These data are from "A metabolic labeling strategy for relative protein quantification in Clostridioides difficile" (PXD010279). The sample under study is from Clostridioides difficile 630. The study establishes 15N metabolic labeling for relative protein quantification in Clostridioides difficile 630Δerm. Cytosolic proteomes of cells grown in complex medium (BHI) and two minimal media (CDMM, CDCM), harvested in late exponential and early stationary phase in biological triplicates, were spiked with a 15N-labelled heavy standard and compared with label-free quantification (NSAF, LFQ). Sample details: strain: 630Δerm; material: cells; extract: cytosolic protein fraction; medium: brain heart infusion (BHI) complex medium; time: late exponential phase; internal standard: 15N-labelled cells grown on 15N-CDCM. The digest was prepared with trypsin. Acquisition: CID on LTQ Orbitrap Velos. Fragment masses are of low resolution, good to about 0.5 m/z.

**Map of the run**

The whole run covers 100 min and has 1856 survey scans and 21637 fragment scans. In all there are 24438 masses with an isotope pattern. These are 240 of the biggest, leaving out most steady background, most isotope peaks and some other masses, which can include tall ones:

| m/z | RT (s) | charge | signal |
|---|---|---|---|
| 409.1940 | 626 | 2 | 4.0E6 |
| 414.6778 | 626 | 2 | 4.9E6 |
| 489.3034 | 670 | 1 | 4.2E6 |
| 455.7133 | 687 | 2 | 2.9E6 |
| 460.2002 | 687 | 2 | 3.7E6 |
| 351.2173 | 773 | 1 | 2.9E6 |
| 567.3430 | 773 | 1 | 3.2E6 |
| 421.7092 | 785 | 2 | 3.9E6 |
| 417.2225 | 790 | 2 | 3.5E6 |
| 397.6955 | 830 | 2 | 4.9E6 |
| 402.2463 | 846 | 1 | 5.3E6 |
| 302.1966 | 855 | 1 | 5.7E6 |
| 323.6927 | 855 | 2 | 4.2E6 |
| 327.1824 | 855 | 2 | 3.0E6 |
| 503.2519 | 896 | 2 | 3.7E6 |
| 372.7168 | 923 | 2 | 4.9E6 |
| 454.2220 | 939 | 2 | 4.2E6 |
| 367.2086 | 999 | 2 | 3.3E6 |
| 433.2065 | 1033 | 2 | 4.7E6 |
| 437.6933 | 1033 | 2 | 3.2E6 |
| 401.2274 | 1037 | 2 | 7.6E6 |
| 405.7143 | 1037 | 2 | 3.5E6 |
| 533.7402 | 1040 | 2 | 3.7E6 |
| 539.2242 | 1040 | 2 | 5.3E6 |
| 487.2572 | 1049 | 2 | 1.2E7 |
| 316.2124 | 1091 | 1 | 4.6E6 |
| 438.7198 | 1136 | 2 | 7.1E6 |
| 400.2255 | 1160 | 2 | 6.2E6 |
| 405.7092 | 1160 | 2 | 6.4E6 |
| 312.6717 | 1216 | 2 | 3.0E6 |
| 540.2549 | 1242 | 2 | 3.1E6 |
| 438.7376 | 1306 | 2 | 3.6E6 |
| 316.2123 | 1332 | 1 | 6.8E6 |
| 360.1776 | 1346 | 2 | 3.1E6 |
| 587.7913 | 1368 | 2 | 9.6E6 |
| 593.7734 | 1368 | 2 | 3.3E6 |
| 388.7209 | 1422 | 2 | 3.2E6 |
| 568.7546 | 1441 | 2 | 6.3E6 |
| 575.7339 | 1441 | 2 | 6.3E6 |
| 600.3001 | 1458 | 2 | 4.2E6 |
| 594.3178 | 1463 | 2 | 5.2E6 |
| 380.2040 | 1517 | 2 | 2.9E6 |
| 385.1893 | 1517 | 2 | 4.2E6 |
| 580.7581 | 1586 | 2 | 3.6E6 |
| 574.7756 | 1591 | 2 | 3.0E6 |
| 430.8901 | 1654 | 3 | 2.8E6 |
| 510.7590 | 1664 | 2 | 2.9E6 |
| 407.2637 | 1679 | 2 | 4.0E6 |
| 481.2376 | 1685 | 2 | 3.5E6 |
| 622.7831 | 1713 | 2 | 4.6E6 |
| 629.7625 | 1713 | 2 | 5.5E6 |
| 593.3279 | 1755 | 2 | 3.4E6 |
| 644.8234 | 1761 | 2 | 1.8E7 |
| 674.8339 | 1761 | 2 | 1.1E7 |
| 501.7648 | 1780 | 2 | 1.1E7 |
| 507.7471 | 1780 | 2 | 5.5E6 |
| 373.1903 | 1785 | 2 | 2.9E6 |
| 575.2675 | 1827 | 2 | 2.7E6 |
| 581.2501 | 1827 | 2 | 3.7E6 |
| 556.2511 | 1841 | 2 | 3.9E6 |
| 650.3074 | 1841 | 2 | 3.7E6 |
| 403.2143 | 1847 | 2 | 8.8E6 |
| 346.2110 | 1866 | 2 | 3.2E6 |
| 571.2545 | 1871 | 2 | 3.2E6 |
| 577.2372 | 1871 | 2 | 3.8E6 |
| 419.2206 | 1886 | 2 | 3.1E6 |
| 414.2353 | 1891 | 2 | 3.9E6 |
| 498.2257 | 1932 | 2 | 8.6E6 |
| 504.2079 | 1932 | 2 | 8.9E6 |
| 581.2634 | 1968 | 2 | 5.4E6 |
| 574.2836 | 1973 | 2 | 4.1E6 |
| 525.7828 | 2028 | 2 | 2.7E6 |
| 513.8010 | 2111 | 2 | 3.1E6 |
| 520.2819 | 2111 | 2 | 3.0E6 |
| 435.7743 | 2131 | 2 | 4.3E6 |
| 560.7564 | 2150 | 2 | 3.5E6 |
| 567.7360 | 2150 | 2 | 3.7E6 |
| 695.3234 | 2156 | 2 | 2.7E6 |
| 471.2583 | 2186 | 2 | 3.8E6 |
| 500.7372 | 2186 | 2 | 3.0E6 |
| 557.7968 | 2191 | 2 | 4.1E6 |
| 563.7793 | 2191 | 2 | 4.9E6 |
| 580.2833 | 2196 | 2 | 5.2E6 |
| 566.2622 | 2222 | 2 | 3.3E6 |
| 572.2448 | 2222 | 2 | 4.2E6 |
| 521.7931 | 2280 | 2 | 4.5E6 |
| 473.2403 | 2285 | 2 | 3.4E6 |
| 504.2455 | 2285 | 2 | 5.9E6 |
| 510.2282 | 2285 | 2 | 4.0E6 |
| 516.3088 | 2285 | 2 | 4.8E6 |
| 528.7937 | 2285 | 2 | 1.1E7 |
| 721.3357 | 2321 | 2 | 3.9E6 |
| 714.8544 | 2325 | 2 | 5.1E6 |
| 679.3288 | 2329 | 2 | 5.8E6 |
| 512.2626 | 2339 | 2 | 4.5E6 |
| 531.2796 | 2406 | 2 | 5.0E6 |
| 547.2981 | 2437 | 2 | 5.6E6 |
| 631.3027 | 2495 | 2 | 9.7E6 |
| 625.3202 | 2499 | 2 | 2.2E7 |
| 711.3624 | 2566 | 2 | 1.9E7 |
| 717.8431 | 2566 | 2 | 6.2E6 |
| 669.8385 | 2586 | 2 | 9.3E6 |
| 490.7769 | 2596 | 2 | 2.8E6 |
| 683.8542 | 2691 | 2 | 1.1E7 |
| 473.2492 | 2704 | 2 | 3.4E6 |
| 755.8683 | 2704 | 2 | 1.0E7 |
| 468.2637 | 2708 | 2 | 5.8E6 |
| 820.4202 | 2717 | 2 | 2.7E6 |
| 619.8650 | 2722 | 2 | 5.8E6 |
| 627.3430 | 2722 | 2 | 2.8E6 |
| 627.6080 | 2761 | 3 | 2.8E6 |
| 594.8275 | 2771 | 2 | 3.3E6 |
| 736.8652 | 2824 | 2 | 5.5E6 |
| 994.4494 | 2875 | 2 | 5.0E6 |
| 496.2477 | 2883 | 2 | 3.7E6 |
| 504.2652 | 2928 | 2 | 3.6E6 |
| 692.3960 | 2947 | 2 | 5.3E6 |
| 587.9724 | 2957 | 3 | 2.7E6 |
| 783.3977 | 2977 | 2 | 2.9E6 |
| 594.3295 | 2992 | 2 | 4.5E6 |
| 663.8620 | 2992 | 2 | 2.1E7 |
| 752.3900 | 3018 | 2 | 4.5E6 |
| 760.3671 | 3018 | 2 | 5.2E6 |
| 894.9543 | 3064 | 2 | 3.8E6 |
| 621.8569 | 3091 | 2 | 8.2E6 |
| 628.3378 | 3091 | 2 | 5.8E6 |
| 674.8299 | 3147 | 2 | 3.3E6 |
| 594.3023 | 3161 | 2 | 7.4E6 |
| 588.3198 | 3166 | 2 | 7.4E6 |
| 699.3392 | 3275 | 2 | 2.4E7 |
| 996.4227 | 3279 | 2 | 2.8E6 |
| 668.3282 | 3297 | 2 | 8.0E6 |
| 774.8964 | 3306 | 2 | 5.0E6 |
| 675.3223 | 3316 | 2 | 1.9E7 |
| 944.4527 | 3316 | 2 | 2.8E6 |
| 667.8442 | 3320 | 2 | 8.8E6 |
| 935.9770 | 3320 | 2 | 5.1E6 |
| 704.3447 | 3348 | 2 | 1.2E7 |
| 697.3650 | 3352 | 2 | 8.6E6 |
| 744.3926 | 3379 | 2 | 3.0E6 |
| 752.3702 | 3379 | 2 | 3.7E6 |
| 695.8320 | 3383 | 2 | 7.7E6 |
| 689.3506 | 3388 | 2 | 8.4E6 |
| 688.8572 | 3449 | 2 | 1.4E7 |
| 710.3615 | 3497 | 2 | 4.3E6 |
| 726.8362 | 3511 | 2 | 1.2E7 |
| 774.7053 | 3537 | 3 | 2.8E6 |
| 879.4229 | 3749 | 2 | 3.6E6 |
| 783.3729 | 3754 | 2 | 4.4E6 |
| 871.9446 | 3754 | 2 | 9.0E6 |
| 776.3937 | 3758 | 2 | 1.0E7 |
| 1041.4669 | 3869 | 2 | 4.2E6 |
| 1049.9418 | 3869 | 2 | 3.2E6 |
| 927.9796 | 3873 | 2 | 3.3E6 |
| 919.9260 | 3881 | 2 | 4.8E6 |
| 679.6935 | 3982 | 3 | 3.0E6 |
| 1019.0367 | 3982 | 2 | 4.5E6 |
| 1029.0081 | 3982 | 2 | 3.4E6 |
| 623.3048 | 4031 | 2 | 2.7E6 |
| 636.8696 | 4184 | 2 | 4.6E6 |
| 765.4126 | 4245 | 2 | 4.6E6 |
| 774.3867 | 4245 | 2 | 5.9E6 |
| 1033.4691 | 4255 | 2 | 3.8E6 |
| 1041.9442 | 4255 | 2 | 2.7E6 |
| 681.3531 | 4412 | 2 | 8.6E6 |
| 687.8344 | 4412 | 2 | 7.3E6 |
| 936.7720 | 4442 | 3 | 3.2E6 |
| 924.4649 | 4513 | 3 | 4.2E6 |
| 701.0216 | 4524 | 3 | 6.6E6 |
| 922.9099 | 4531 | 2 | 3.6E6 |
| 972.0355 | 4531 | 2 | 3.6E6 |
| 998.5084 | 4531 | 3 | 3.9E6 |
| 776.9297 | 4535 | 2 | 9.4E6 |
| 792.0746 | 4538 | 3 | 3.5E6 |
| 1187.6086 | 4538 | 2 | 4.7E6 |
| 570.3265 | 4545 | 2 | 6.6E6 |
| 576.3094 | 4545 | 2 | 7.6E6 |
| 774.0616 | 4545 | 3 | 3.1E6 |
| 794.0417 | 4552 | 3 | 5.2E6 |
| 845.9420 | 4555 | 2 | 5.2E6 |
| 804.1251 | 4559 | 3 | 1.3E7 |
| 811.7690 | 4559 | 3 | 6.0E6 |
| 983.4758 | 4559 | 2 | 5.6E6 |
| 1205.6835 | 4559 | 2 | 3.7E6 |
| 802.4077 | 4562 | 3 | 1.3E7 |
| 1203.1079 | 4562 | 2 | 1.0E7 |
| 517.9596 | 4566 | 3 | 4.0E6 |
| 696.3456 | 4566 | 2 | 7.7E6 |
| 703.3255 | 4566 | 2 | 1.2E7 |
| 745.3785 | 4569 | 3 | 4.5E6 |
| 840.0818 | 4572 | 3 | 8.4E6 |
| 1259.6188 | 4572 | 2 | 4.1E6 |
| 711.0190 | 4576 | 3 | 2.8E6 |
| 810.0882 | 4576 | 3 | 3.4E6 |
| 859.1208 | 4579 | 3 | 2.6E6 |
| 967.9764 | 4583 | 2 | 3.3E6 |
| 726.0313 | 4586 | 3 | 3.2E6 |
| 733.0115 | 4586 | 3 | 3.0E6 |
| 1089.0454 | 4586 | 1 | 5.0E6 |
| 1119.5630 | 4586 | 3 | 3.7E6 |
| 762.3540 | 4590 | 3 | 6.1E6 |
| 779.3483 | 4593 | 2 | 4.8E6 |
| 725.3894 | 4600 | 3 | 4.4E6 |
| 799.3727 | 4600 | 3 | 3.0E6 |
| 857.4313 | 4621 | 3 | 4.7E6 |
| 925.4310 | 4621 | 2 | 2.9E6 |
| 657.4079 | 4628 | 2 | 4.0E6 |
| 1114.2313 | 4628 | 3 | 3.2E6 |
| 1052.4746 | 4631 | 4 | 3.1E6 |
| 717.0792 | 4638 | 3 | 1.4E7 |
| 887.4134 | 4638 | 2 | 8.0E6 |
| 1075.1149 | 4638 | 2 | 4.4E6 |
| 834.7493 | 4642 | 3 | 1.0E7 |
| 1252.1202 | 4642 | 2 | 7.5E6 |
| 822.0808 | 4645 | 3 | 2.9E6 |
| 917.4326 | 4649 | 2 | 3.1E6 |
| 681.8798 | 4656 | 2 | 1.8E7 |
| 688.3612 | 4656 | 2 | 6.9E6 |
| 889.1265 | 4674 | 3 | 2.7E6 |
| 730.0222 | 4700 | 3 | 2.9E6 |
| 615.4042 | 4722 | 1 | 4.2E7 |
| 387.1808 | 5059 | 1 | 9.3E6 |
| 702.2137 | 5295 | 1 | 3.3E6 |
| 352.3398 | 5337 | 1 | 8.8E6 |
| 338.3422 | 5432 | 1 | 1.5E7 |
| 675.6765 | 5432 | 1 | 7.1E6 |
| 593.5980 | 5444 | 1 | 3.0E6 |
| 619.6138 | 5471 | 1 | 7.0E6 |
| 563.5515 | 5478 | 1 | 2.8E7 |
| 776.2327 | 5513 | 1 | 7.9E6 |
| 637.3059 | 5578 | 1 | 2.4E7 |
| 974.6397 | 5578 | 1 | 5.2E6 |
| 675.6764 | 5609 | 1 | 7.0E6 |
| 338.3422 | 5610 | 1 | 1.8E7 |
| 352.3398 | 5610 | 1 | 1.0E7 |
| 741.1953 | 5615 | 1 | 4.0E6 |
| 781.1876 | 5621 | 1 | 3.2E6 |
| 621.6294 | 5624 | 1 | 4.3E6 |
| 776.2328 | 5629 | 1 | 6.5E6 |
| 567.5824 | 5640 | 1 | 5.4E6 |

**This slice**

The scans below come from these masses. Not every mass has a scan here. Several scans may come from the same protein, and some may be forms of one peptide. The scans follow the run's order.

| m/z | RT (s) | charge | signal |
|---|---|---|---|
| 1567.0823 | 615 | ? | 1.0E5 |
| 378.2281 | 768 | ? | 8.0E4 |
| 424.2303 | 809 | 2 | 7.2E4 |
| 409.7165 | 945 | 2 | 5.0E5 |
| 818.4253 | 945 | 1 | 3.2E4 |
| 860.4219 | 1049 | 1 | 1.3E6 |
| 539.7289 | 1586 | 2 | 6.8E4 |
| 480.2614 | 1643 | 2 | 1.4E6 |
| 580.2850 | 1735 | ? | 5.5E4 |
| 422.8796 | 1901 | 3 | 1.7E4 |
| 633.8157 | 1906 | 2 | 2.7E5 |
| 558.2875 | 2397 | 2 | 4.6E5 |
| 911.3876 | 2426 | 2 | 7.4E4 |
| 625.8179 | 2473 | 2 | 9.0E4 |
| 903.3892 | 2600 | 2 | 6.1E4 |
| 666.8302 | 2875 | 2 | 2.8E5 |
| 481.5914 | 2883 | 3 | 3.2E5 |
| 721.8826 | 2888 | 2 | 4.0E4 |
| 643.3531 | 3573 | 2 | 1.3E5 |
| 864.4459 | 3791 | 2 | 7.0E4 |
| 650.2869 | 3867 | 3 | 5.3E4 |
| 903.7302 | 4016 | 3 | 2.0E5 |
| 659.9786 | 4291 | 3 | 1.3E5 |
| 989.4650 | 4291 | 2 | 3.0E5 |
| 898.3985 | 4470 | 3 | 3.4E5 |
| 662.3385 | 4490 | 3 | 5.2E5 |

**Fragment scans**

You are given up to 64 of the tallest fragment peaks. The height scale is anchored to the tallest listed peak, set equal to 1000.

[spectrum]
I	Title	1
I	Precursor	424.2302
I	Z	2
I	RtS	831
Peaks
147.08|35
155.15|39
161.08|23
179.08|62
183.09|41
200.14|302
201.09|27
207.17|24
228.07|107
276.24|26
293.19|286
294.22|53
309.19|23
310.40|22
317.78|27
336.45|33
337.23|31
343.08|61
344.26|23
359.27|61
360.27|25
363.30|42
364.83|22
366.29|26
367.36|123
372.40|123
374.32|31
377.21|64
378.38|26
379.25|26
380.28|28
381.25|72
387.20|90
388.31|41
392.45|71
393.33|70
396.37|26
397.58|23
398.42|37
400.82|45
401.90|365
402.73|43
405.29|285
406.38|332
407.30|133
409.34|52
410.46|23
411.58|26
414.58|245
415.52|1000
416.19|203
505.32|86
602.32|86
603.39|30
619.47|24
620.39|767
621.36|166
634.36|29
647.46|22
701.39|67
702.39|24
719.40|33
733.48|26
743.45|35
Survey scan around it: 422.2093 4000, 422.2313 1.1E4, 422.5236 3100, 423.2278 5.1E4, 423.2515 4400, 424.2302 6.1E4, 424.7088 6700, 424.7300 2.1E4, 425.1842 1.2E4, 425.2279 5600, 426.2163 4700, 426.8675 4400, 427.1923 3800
Likeliest peptide: NIDKTEK
Match probability: 0.99
Protein: Peptidase, M24 family (CD630_22610, Q185D0)
Labelled peaks: 147.08 is y1, 276.24 is y2, 377.21 is y3, 505.32 is y4, 620.39 is y5, 733.48 is y6, 367.36 is y6++, 228.07 is b2, 343.08 is b3, 701.39 is b6, 602.32 is y5-H2O, 200.14 is a2, 415.52 is precursor-H2O++, 416.19 is precursor-NH3++, 621.36 is y5 13C, 702.39 is b6 13C

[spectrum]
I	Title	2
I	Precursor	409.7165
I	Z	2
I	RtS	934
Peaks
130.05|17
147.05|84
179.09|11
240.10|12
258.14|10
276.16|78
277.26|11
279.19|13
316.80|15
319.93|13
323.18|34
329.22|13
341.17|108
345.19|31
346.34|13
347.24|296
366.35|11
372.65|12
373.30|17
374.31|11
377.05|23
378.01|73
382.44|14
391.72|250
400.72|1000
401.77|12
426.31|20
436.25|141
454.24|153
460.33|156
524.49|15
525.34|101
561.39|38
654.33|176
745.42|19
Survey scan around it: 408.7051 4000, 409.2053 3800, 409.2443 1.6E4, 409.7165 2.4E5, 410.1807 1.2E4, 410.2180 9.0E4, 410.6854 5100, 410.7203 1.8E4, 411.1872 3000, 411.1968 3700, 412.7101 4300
Likeliest peptide: EGATLAEK
Match probability: 0.99
Protein: Peptidase, M24 family (CD630_22610, Q185D0)
Labelled peaks: 147.05 is y1, 276.16 is y2, 347.24 is y3, 460.33 is y4, 561.39 is y5, 345.19 is y7++, 341.17 is b4-H2O, 454.24 is b5-H2O, 525.34 is b6-H2O, 654.33 is b7-H2O, 400.72 is precursor-H2O++

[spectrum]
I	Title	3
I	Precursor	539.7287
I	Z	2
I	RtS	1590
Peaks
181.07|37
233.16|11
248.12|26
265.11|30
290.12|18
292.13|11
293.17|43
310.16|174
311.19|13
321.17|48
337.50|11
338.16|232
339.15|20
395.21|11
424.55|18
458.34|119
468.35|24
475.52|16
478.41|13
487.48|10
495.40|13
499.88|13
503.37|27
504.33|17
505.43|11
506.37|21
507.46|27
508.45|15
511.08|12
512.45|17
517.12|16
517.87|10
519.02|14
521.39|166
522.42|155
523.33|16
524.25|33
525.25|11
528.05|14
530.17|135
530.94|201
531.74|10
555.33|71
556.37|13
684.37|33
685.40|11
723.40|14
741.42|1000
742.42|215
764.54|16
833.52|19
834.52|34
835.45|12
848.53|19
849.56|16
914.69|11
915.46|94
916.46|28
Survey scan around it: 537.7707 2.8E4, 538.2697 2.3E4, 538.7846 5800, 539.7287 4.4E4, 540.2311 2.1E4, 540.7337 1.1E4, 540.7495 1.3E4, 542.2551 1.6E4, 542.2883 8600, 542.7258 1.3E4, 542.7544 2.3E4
Likeliest peptide: YC(+71.04)GESFSSK
Match probability: 0.99
Protein: Peptidase, M24 family (CD630_22610, Q185D0)
Labelled peaks: 468.35 is y4, 555.33 is y5, 684.37 is y6, 741.42 is y7, 915.46 is y8, 458.34 is y8++, 338.16 is b2, 524.25 is b4, 506.37 is b4-H2O, 310.16 is a2, 530.94 is precursor-H2O++, 525.25 is b4 13C, 556.37 is y5 13C, 685.40 is y6 13C, 742.42 is y7 13C, 916.46 is y8 13C

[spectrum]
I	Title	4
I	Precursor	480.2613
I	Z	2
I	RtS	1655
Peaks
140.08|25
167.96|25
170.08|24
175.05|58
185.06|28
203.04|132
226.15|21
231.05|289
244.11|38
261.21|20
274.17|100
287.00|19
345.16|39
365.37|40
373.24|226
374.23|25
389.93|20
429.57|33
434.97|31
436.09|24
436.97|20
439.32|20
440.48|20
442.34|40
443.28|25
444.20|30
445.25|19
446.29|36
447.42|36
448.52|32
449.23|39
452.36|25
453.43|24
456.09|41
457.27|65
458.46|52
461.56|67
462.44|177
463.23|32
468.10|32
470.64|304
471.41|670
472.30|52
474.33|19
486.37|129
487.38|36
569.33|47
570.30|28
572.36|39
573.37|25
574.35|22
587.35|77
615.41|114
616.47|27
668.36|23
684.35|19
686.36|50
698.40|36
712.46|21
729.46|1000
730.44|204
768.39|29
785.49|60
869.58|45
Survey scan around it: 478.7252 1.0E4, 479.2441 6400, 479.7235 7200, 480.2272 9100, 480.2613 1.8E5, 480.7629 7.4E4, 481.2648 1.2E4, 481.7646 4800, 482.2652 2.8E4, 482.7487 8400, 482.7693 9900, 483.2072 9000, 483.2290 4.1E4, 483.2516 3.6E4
Likeliest peptide: TENEIVVR
Match probability: 0.99
Protein: Peptidase, M24 family (CD630_22610, Q185D0)
Labelled peaks: 175.05 is y1, 274.17 is y2, 373.24 is y3, 486.37 is y4, 615.41 is y5, 729.46 is y6, 231.05 is b2, 345.16 is b3, 587.35 is b5, 686.36 is b6, 785.49 is b7, 712.46 is y6-NH3, 457.27 is b4-NH3, 569.33 is b5-H2O, 668.36 is b6-H2O, 768.39 is b7-NH3, 203.04 is a2, 471.41 is precursor-H2O++, 374.23 is y3 13C, 487.38 is y4 13C, 616.47 is y5 13C, 730.44 is y6 13C

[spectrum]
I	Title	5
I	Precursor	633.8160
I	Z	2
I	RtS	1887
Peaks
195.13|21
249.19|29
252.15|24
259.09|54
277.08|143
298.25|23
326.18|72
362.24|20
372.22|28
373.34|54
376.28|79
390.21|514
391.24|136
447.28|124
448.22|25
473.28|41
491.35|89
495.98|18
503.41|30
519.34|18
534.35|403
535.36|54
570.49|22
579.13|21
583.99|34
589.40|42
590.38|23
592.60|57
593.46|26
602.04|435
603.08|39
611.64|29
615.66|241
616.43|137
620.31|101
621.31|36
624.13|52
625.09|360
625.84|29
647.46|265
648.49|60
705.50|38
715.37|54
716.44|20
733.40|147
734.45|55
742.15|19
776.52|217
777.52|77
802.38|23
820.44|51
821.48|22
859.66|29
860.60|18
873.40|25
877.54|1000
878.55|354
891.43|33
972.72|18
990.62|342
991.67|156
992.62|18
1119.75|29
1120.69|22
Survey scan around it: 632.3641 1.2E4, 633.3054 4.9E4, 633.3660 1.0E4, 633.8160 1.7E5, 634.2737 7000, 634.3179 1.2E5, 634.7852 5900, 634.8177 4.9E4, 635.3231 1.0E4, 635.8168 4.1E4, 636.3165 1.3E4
Likeliest peptide: M(+15.99)EITEISATQK
Match probability: 0.99
Protein: Peptidase, M24 family (CD630_22610, Q185D0)
Labelled peaks: 376.28 is y3, 447.28 is y4, 534.35 is y5, 647.46 is y6, 776.52 is y7, 877.54 is y8, 990.62 is y9, 1119.75 is y10, 277.08 is b2, 390.21 is b3, 491.35 is b4, 620.31 is b5, 733.40 is b6, 820.44 is b7, 891.43 is b8, 259.09 is b2-H2O, 372.22 is b3-H2O, 473.28 is b4-H2O, 715.37 is b6-H2O, 802.38 is b7-H2O, 873.40 is b8-H2O, 249.19 is a2, 362.24 is a3, 625.09 is precursor-H2O++, 391.24 is b3 13C, 448.22 is y4 13C, 535.36 is y5 13C, 621.31 is b5 13C, 648.49 is y6 13C, 716.44 is b6-H2O 13C, 734.45 is b6 13C, 777.52 is y7 13C, 821.48 is b7 13C, 878.55 is y8 13C, 991.67 is y9 13C

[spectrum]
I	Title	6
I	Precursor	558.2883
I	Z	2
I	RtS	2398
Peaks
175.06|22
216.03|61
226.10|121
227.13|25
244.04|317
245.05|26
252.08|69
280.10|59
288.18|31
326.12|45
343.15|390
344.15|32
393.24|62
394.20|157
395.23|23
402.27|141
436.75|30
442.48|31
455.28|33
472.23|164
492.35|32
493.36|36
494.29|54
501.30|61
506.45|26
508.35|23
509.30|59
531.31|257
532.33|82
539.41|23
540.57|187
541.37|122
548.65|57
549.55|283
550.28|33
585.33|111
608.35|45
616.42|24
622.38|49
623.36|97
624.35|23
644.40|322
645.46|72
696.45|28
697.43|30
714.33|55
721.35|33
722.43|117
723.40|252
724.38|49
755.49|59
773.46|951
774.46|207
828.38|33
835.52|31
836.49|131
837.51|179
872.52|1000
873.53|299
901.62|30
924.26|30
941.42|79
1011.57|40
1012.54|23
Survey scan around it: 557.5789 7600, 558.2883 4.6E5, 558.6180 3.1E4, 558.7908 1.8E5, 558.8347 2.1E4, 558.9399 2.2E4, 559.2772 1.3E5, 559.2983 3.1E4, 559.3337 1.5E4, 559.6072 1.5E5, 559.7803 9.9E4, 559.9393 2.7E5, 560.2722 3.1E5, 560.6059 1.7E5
Likeliest peptide: NEVELENIR
Match probability: 0.99
Protein: Peptidase, M24 family (CD630_22610, Q185D0)
Labelled peaks: 175.06 is y1, 288.18 is y2, 402.27 is y3, 531.31 is y4, 644.40 is y5, 773.46 is y6, 872.52 is y7, 436.75 is y7++, 501.30 is y8++, 244.04 is b2, 343.15 is b3, 472.23 is b4, 585.33 is b5, 714.33 is b6, 828.38 is b7, 941.42 is b8, 755.49 is y6-H2O, 226.10 is b2-H2O, 326.12 is b3-NH3, 455.28 is b4-NH3, 216.03 is a2, 549.55 is precursor-H2O++, 532.33 is y4 13C, 645.46 is y5 13C, 774.46 is y6 13C, 873.53 is y7 13C

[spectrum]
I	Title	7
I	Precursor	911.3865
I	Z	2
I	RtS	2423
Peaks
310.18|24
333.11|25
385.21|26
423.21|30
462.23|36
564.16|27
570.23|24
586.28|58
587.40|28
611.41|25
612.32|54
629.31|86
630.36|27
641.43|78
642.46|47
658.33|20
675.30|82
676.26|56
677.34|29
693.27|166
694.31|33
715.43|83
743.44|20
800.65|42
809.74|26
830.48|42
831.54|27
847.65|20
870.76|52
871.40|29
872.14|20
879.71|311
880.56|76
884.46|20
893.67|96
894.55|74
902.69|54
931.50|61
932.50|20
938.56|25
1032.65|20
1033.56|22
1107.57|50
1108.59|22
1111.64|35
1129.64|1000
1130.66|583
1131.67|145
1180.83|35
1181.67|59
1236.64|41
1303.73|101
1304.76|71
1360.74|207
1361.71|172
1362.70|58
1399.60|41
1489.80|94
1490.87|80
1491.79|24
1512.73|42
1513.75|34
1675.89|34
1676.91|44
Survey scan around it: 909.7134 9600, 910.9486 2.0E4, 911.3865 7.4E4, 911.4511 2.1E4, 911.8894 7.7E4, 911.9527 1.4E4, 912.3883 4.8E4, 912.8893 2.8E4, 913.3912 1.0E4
Likeliest peptide: M(+15.99)GQEGC(+71.04)PTTDEYLYK
Match probability: 0.99
Protein: Peptidase, M24 family (CD630_22610, Q185D0)
Labelled peaks: 310.18 is y2, 423.21 is y3, 586.28 is y4, 715.43 is y5, 830.48 is y6, 931.50 is y7, 1032.65 is y8, 1129.64 is y9, 1303.73 is y10, 1360.74 is y11, 1489.80 is y12, 333.11 is b3, 462.23 is b4, 693.27 is b6, 1107.57 is b10, 1236.64 is b11, 1399.60 is b12, 1512.73 is b13, 1675.89 is b14, 1111.64 is y9-H2O, 675.30 is b6-H2O, 902.69 is precursor-H2O++, 587.40 is y4 13C, 694.31 is b6 13C, 831.54 is y6 13C, 932.50 is y7 13C, 1108.59 is b10 13C, 1130.66 is y9 13C, 1304.76 is y10 13C, 1361.71 is y11 13C, 1490.87 is y12 13C, 1513.75 is b13 13C

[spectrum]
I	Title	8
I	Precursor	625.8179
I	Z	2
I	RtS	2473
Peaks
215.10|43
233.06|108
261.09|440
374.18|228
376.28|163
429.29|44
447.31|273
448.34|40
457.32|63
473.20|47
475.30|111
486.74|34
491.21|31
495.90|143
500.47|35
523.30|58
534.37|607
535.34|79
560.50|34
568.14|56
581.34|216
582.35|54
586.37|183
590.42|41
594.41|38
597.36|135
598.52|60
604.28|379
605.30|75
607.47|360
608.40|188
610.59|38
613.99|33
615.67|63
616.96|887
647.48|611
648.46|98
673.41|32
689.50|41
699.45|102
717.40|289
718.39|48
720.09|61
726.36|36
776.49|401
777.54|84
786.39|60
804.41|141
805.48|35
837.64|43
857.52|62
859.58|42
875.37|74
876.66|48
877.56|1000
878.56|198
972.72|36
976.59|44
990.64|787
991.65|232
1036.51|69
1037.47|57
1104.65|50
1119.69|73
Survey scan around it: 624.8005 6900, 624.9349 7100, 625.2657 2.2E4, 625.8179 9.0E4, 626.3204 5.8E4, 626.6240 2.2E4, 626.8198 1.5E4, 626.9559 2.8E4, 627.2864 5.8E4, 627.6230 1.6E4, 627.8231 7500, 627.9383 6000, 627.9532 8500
Against scan 5, this peptide measures about 16.00 Da lighter. Recurring here: that scan's y3, y4, y5, y6, y7, y8, y9 and y10. Moved by the same mass: that scan's b2 to 261.09, b3 to 374.18, b4 to 475.30, b5 to 604.28, b6 to 717.40.
Likeliest peptide: MEITEISATQK
Match probability: 0.99
Protein: Peptidase, M24 family (CD630_22610, Q185D0)
Labelled peaks: 376.28 is y3, 447.31 is y4, 534.37 is y5, 647.48 is y6, 776.49 is y7, 877.56 is y8, 990.64 is y9, 495.90 is y9++, 1119.69 is y10, 560.50 is y10++, 261.09 is b2, 374.18 is b3, 475.30 is b4, 604.28 is b5, 717.40 is b6, 804.41 is b7, 875.37 is b8, 976.59 is b9, 1104.65 is b10, 429.29 is y4-H2O, 859.58 is y8-H2O, 457.32 is b4-H2O, 586.37 is b5-H2O, 699.45 is b6-H2O, 786.39 is b7-H2O, 857.52 is b8-H2O, 233.06 is a2, 616.96 is precursor-H2O++, 448.34 is y4 13C, 535.34 is y5 13C, 605.30 is b5 13C, 648.46 is y6 13C, 718.39 is b6 13C, 777.54 is y7 13C, 805.48 is b7 13C, 878.56 is y8 13C, 991.65 is y9 13C

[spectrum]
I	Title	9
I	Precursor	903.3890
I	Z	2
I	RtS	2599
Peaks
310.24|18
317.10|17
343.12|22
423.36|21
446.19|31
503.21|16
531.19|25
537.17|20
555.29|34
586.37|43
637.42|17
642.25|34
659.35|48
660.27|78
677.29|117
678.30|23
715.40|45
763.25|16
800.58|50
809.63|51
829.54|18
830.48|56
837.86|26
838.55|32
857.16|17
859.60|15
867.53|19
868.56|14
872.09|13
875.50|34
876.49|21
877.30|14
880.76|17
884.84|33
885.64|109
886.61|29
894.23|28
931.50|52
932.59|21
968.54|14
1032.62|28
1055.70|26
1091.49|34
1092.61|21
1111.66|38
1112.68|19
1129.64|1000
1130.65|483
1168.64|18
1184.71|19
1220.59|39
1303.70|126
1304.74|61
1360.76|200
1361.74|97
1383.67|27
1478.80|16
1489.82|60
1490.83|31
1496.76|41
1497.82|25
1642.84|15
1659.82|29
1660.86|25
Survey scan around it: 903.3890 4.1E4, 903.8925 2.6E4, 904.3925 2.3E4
Relative to scan 7, the neutral mass is about 15.99 Da lighter. Shared peaks include scan 7's y5, y6, y7, y8, y9, y10, y11 and y12. Shifted by that mass: scan 7's b4 to 446.19, b6 to 677.29, b10 to 1091.49, b11 to 1220.59, b12 to 1383.67.
Likeliest peptide: MGQEGC(+71.04)PTTDEYLYK
Match probability: 0.99
Protein: Peptidase, M24 family (CD630_22610, Q185D0)
Labelled peaks: 310.24 is y2, 423.36 is y3, 586.37 is y4, 715.40 is y5, 830.48 is y6, 931.50 is y7, 1032.62 is y8, 1129.64 is y9, 1303.70 is y10, 1360.76 is y11, 1489.82 is y12, 809.63 is y13++, 446.19 is b4, 677.29 is b6, 875.50 is b8, 1091.49 is b10, 1220.59 is b11, 1383.67 is b12, 1496.76 is b13, 1659.82 is b14, 1111.66 is y9-H2O, 800.58 is y13-H2O++, 659.35 is b6-H2O, 660.27 is b6-NH3, 678.30 is b6 13C, 876.49 is b8 13C, 932.59 is y7 13C, 1092.61 is b10 13C, 1130.65 is y9 13C, 1304.74 is y10 13C, 1361.74 is y11 13C, 1490.83 is y12 13C, 1497.82 is b13 13C, 1660.86 is b14 13C

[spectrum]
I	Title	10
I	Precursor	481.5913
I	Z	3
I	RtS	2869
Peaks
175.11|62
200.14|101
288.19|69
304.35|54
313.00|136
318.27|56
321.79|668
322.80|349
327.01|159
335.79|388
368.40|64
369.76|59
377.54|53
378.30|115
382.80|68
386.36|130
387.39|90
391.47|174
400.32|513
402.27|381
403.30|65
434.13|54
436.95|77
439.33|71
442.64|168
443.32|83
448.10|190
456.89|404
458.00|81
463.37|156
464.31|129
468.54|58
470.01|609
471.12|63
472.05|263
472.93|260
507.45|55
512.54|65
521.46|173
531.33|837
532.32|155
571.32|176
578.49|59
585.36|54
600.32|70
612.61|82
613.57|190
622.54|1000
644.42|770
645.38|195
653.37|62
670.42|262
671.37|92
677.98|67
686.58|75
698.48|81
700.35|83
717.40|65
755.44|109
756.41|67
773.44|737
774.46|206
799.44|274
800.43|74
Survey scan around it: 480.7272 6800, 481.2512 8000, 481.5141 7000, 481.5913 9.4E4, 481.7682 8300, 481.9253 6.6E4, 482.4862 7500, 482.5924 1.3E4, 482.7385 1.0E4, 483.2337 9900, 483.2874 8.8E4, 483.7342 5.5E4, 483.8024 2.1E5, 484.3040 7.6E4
Compared with scan 6, the neutral mass is about 327.19 Da heavier. Shared peaks include that scan's y1, y2, y3, y4, y5, y6 and y7++. Shifted by that mass: scan 6's b2 to 571.32 (b5 here), b3 to 670.42 (b6 here), b4 to 799.44 (b7 here).
Likeliest peptide: AQKNEVELENIR
Match probability: 0.99
Protein: Peptidase, M24 family (CD630_22610, Q185D0)
Labelled peaks: 175.11 is y1, 288.19 is y2, 402.27 is y3, 531.33 is y4, 644.42 is y5, 773.44 is y6, 436.95 is y7++, 622.54 is y10++, 686.58 is y11++, 200.14 is b2, 571.32 is b5, 670.42 is b6, 335.79 is b6++, 799.44 is b7, 400.32 is b7++, 456.89 is b8++, 521.46 is b9++, 578.49 is b10++, 755.44 is y6-H2O, 653.37 is b6-NH3, 391.47 is b7-H2O++, 403.30 is y3 13C, 532.32 is y4 13C, 645.38 is y5 13C, 671.37 is b6 13C, 774.46 is y6 13C, 800.43 is b7 13C

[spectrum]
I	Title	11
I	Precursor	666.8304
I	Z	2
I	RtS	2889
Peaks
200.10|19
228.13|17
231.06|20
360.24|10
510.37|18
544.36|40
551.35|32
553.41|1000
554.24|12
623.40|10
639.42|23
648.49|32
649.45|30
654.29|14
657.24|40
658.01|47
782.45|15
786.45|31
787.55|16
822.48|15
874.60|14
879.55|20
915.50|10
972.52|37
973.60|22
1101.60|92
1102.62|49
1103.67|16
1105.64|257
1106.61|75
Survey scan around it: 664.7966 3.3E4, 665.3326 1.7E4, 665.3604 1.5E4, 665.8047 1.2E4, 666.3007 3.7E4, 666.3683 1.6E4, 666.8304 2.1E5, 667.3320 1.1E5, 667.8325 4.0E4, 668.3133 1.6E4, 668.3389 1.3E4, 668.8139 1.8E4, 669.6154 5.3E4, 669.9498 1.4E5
Likeliest peptide: NIPEGGTLGFDGR
Match probability: 0.90
Protein: Peptidase, M24 family (CD630_22610, Q185D0)
Labelled peaks: 1105.64 is y11, 553.41 is y11++, 782.45 is b8, 1101.60 is b11, 544.36 is y11-H2O++, 658.01 is precursor-H2O++, 1102.62 is b11 13C, 1106.61 is y11 13C

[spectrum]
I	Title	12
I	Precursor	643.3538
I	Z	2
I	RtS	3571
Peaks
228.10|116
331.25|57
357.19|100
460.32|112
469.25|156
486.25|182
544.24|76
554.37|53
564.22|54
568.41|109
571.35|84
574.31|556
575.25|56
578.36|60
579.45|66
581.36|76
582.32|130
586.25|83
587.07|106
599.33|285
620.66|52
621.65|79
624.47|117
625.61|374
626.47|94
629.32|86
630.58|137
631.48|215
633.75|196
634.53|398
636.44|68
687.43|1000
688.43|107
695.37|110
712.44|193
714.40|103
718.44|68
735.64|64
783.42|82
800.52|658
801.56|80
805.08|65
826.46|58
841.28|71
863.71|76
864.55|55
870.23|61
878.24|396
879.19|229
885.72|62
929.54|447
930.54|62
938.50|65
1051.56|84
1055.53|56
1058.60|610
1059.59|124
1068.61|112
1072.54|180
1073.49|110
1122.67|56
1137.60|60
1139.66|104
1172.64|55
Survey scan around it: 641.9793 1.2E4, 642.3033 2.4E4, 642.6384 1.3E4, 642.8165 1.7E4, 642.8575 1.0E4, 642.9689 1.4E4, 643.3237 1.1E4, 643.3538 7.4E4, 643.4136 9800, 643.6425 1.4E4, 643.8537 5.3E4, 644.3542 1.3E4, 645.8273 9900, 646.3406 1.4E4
Likeliest peptide: LNEEILNELAK
Match probability: 0.99
Protein: Peptidase, M24 family (CD630_22610, Q185D0)
Labelled peaks: 331.25 is y3, 460.32 is y4, 574.31 is y5, 687.43 is y6, 800.52 is y7, 929.54 is y8, 1058.60 is y9, 1172.64 is y10, 587.07 is y10++, 228.10 is b2, 357.19 is b3, 486.25 is b4, 599.33 is b5, 712.44 is b6, 826.46 is b7, 1068.61 is b9, 1139.66 is b10, 783.42 is y7-NH3, 469.25 is b4-NH3, 581.36 is b5-H2O, 582.32 is b5-NH3, 695.37 is b6-NH3, 938.50 is b8-NH3, 1051.56 is b9-NH3, 1122.67 is b10-NH3, 571.35 is a5, 634.53 is precursor-H2O++, 575.25 is y5 13C, 688.43 is y6 13C, 801.56 is y7 13C, 930.54 is y8 13C, 1059.59 is y9 13C

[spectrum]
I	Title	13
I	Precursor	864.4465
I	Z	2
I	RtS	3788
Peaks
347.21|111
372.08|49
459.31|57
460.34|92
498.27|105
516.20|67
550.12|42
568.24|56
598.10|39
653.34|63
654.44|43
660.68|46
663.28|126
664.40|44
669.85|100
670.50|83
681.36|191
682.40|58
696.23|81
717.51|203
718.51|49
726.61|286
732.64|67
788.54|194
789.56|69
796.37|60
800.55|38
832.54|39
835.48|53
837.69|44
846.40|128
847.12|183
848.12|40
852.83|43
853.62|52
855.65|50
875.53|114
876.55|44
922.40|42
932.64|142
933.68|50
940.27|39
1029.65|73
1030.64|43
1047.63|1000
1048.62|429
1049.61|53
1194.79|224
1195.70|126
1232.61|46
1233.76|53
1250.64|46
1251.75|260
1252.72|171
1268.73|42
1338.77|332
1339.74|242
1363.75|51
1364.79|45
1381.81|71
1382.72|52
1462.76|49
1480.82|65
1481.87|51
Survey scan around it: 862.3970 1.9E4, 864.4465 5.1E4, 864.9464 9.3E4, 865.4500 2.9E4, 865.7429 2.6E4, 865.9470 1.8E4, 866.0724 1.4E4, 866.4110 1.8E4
Likeliest peptide: EFISGFN(+0.98)GSAGTVIVTK
Match probability: 0.99
Protein: Peptidase, M24 family (CD630_22610, Q185D0)
Labelled peaks: 347.21 is y3, 460.34 is y4, 717.51 is y7, 788.54 is y8, 875.53 is y9, 932.64 is y10, 1047.63 is y11, 1194.79 is y12, 1251.75 is y13, 1338.77 is y14, 669.85 is y14++, 726.61 is y15++, 681.36 is b6, 796.37 is b7, 1268.73 is b13, 1381.81 is b14, 1480.82 is b15, 1029.65 is y11-H2O, 1233.76 is y13-H2O, 459.31 is b4-H2O, 516.20 is b5-H2O, 663.28 is b6-H2O, 835.48 is b8-H2O, 922.40 is b9-H2O, 1250.64 is b13-H2O, 1363.75 is b14-H2O, 1462.76 is b15-H2O, 653.34 is a6, 855.65 is precursor-H2O++, 682.40 is b6 13C, 718.51 is y7 13C, 789.56 is y8 13C, 876.55 is y9 13C, 933.68 is y10 13C, 1048.62 is y11 13C, 1195.70 is y12 13C, 1252.72 is y13 13C, 1339.74 is y14 13C, 1382.72 is b14 13C, 1481.87 is b15 13C

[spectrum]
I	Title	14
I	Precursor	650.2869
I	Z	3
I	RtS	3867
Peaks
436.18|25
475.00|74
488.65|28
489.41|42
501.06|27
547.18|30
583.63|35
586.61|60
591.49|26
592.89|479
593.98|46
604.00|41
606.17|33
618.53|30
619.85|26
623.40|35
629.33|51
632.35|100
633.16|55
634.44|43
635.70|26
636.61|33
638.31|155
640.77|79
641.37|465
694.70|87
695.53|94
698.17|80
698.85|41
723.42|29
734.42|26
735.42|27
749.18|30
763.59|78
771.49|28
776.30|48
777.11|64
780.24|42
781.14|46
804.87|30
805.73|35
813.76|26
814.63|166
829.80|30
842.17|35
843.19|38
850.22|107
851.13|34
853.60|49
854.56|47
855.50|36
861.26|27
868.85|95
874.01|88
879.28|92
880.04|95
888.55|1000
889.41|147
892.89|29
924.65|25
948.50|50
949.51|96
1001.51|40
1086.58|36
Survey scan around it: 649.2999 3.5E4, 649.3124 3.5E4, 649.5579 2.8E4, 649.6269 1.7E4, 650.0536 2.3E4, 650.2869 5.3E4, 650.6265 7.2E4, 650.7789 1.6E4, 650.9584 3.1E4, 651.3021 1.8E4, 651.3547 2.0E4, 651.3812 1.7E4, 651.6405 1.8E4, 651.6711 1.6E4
Likeliest peptide: none found

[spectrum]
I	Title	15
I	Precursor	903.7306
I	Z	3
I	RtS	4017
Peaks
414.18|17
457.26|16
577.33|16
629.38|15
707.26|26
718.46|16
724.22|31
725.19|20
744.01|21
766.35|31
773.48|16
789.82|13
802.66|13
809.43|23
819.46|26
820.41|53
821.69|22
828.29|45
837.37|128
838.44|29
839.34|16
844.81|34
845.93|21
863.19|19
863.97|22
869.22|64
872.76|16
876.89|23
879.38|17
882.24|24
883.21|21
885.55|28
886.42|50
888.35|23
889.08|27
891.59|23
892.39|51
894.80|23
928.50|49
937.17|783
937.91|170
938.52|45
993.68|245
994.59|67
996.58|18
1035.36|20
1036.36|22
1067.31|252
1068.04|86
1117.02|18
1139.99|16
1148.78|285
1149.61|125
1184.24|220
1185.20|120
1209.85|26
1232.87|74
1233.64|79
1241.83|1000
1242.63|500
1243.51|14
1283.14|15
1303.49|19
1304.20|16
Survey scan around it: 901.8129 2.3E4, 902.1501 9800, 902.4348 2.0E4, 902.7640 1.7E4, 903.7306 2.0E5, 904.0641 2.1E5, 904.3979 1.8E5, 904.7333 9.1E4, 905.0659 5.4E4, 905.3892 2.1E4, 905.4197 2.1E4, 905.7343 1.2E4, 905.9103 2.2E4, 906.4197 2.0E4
Likeliest peptide: NIDAYM(+15.99)IPSSDNHQSEYVGDYFK
Match probability: 0.99
Protein: Peptidase, M24 family (CD630_22610, Q185D0)
Labelled peaks: 891.59 is y7, 744.01 is y12++, 844.81 is y14++, 888.35 is y15++, 937.17 is y16++, 993.68 is y17++, 1067.31 is y18++, 1148.78 is y19++, 1184.24 is y20++, 1241.83 is y21++, 724.22 is b6, 837.37 is b7, 707.26 is b6-NH3, 819.46 is b7-H2O, 820.41 is b7-NH3, 809.43 is a7, 838.44 is b7 13C

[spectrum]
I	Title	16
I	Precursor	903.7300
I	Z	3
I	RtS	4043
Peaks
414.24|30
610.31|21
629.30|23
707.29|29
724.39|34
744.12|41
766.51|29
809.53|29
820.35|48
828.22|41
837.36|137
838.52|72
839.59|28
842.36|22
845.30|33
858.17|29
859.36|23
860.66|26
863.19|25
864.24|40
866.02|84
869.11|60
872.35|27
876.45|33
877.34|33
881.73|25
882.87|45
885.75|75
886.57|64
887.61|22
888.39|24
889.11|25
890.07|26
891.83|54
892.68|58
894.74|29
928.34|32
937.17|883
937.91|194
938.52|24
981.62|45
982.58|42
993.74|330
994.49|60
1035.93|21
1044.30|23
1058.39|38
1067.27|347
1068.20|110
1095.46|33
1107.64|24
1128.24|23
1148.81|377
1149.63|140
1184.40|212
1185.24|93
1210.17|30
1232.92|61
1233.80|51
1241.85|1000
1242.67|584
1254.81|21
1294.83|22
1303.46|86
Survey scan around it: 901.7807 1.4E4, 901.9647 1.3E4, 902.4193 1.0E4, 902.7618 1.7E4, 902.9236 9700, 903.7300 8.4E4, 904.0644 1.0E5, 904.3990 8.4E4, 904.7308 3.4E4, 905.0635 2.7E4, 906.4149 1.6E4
The same precursor as scan 15 and at about the same time. Recurring here: that scan's b7, y15++, y16++, y17++, y18++, y19++, y20++ and y21++.
Likeliest peptide: NIDAYM(+15.99)IPSSDNHQSEYVGDYFK
Match probability: 0.99
Protein: Peptidase, M24 family (CD630_22610, Q185D0)
Labelled peaks: 629.30 is y5, 1107.64 is y9, 888.39 is y15++, 937.17 is y16++, 993.74 is y17++, 1067.27 is y18++, 1148.81 is y19++, 1184.40 is y20++, 1241.85 is y21++, 866.02 is y22+++, 414.24 is b4, 724.39 is b6, 837.36 is b7, 707.29 is b6-NH3, 820.35 is b7-NH3, 838.52 is b7 13C

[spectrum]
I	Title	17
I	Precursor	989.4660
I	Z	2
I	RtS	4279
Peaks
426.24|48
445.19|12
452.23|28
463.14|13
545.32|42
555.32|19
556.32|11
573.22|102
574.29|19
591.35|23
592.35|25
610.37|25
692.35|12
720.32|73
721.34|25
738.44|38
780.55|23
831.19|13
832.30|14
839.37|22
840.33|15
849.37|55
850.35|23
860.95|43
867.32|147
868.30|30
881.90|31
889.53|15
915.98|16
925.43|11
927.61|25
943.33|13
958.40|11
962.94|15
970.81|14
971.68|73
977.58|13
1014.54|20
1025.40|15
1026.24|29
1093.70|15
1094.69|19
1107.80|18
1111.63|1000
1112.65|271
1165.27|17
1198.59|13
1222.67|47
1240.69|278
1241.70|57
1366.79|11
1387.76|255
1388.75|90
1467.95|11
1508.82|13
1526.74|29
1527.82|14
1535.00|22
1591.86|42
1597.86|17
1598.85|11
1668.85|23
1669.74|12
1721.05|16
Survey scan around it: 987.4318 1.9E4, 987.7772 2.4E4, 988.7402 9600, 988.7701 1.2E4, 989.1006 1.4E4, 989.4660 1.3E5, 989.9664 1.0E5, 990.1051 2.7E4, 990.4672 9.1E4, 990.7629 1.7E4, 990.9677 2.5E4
Likeliest peptide: EQEGFFEPSFNTIAAYK
Match probability: 0.99
Protein: Peptidase, M24 family (CD630_22610, Q185D0)
Labelled peaks: 452.23 is y4, 780.55 is y7, 927.61 is y8, 1111.63 is y10, 1240.69 is y11, 1387.76 is y12, 1591.86 is y14, 860.95 is y15++, 591.35 is b5, 738.44 is b6, 867.32 is b7, 1198.59 is b10, 1526.74 is b13, 1668.85 is b15, 1222.67 is y11-H2O, 426.24 is b4-H2O, 573.22 is b5-H2O, 720.32 is b6-H2O, 849.37 is b7-H2O, 839.37 is a7, 868.30 is b7 13C, 1112.65 is y10 13C, 1241.70 is y11 13C, 1388.75 is y12 13C, 1527.82 is b13 13C, 1669.74 is b15 13C

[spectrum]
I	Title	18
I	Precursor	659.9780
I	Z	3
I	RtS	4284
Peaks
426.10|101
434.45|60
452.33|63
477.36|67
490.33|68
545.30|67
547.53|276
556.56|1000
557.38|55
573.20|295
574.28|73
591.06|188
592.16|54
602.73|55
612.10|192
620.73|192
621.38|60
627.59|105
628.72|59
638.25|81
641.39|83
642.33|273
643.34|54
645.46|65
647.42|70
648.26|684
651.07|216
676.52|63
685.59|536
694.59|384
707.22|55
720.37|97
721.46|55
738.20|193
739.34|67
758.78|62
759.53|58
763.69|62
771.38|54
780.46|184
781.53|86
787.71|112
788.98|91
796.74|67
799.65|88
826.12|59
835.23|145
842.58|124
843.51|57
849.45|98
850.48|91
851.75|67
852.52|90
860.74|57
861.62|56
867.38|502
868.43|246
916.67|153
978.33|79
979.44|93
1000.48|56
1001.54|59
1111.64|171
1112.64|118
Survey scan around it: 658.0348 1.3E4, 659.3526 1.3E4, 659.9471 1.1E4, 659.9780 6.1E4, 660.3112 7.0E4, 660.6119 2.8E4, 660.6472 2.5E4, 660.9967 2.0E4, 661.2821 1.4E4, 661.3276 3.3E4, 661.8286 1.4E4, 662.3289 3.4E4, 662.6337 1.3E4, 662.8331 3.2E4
Same neutral mass as scan 17, at another charge and at about the same time. The peaks in common include that scan's b6, b7, y4, y7 and y10.
Likeliest peptide: EQEGFFEPSFNTIAAYK
Match probability: 0.90
Protein: Peptidase, M24 family (CD630_22610, Q185D0)
Labelled peaks: 452.33 is y4, 780.46 is y7, 1111.64 is y10, 556.56 is y10++, 620.73 is y11++, 694.59 is y12++, 738.20 is b6, 867.38 is b7, 799.65 is b14++, 835.23 is b15++, 916.67 is b16++, 685.59 is y12-H2O++, 426.10 is b4-H2O, 573.20 is b5-H2O, 720.37 is b6-H2O, 849.45 is b7-H2O, 721.46 is b6-H2O 13C, 739.34 is b6 13C, 781.53 is y7 13C, 868.43 is b7 13C, 1112.64 is y10 13C

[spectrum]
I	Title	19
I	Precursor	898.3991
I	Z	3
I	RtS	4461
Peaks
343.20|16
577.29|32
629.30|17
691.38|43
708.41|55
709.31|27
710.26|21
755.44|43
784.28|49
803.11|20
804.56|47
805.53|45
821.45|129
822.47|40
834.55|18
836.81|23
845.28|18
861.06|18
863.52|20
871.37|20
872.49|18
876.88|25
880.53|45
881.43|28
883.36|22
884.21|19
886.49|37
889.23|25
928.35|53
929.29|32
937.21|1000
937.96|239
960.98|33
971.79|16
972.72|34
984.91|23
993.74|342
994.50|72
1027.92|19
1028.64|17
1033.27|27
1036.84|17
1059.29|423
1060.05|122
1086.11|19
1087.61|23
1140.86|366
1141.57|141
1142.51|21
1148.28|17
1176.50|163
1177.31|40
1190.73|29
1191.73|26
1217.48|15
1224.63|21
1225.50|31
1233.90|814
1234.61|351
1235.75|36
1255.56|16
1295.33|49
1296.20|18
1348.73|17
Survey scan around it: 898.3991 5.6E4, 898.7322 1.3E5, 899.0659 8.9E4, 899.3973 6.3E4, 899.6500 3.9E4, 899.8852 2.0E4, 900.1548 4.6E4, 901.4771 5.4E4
Against scan 16, the neutral mass is about 15.99 Da lighter. Recurring here: that scan's y16++ and y17++. Moved by the same mass, divided by the ion's charge: scan 16's b6 to 708.41, b7 to 821.45, y18++ to 1059.29, y19++ to 1140.86, y20++ to 1176.50.
Likeliest peptide: NIDAYMIPSSDNHQSEYVGDYFK
Match probability: 0.90
Protein: Peptidase, M24 family (CD630_22610, Q185D0)
Labelled peaks: 937.21 is y16++, 993.74 is y17++, 1059.29 is y18++, 1140.86 is y19++, 1176.50 is y20++, 1233.90 is y21++, 577.29 is b5, 708.41 is b6, 821.45 is b7, 1033.27 is b18++, 691.38 is b6-NH3, 709.31 is b6 13C, 822.47 is b7 13C

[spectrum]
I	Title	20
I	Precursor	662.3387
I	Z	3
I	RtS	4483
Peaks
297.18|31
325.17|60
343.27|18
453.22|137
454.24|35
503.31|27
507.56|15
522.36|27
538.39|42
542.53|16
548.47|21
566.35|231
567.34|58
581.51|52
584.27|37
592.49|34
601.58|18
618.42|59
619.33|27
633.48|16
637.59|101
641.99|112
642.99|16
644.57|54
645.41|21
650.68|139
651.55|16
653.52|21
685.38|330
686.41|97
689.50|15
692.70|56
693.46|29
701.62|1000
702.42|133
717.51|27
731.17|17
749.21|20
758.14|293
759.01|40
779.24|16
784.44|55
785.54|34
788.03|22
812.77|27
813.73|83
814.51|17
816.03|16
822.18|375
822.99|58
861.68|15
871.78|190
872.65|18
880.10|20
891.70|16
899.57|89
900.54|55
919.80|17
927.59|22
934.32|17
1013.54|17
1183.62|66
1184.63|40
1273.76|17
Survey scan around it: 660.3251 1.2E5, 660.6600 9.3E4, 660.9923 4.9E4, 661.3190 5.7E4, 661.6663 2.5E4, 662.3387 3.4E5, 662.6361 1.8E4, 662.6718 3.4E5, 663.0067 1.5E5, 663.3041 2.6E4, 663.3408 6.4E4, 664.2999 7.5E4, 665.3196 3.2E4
Likeliest peptide: ENVQIKPYNDVYEFVK
Match probability: 0.99
Protein: Peptidase, M24 family (CD630_22610, Q185D0)
Labelled peaks: 522.36 is y4, 685.38 is y5, 784.44 is y6, 899.57 is y7, 1013.54 is y8, 637.59 is y10++, 701.62 is y11++, 758.14 is y12++, 822.18 is y13++, 548.47 is y13+++, 871.78 is y14++, 581.51 is y14+++, 584.27 is b5, 650.68 is b11++, 325.17 is b3-H2O, 453.22 is b4-H2O, 566.35 is b5-H2O, 1183.62 is b10-H2O, 592.49 is b10-H2O++, 641.99 is b11-H2O++, 788.03 is b13-H2O++, 686.41 is y5 13C, 785.54 is y6 13C, 900.54 is y7 13C, 1184.63 is b10-H2O 13C

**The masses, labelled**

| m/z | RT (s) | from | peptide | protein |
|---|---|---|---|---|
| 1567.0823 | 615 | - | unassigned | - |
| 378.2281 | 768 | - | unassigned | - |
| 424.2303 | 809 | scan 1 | NIDKTEK | Peptidase, M24 family (Q185D0) |
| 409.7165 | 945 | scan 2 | EGATLAEK | Peptidase, M24 family (Q185D0) |
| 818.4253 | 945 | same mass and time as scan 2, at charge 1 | EGATLAEK | Peptidase, M24 family (Q185D0) |
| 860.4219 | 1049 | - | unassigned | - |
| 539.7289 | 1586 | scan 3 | YC(+71.04)GESFSSK | Peptidase, M24 family (Q185D0) |
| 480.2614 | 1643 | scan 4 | TENEIVVR | Peptidase, M24 family (Q185D0) |
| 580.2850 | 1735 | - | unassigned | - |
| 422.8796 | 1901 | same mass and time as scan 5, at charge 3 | M(+15.99)EITEISATQK | Peptidase, M24 family (Q185D0) |
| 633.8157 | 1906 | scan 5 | M(+15.99)EITEISATQK | Peptidase, M24 family (Q185D0) |
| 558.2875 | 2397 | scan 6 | NEVELENIR | Peptidase, M24 family (Q185D0) |
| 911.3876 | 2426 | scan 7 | M(+15.99)GQEGC(+71.04)PTTDEYLYK | Peptidase, M24 family (Q185D0) |
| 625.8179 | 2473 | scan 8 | MEITEISATQK | Peptidase, M24 family (Q185D0) |
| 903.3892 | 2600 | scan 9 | MGQEGC(+71.04)PTTDEYLYK | Peptidase, M24 family (Q185D0) |
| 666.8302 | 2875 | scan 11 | NIPEGGTLGFDGR | Peptidase, M24 family (Q185D0) |
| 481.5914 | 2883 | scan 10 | AQKNEVELENIR | Peptidase, M24 family (Q185D0) |
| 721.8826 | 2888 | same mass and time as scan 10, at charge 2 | AQKNEVELENIR | Peptidase, M24 family (Q185D0) |
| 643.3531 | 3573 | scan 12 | LNEEILNELAK | Peptidase, M24 family (Q185D0) |
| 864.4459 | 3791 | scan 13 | EFISGFN(+0.98)GSAGTVIVTK | Peptidase, M24 family (Q185D0) |
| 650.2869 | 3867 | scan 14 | unassigned | - |
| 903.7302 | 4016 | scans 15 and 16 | NIDAYM(+15.99)IPSSDNHQSEYVGDYFK | Peptidase, M24 family (Q185D0) |
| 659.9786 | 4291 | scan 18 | EQEGFFEPSFNTIAAYK | Peptidase, M24 family (Q185D0) |
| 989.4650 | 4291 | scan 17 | EQEGFFEPSFNTIAAYK | Peptidase, M24 family (Q185D0) |
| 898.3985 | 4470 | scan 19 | NIDAYMIPSSDNHQSEYVGDYFK | Peptidase, M24 family (Q185D0) |
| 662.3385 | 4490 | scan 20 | ENVQIKPYNDVYEFVK | Peptidase, M24 family (Q185D0) |

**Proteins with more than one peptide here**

- Scans 1, 2, 3, 4, 5, 6, 7, 8, 9, 10, 11, 12, 13, 15, 16, 17, 18, 19 and 20: 14 peptides of Peptidase, M24 family (CD630_22610, Q185D0). These scans cover residues 18-40, 43-59, 88-115, 121-128, 165-173, 234-267, 301-312, 336-346, 353-369 and 521-528 of its 597 residues.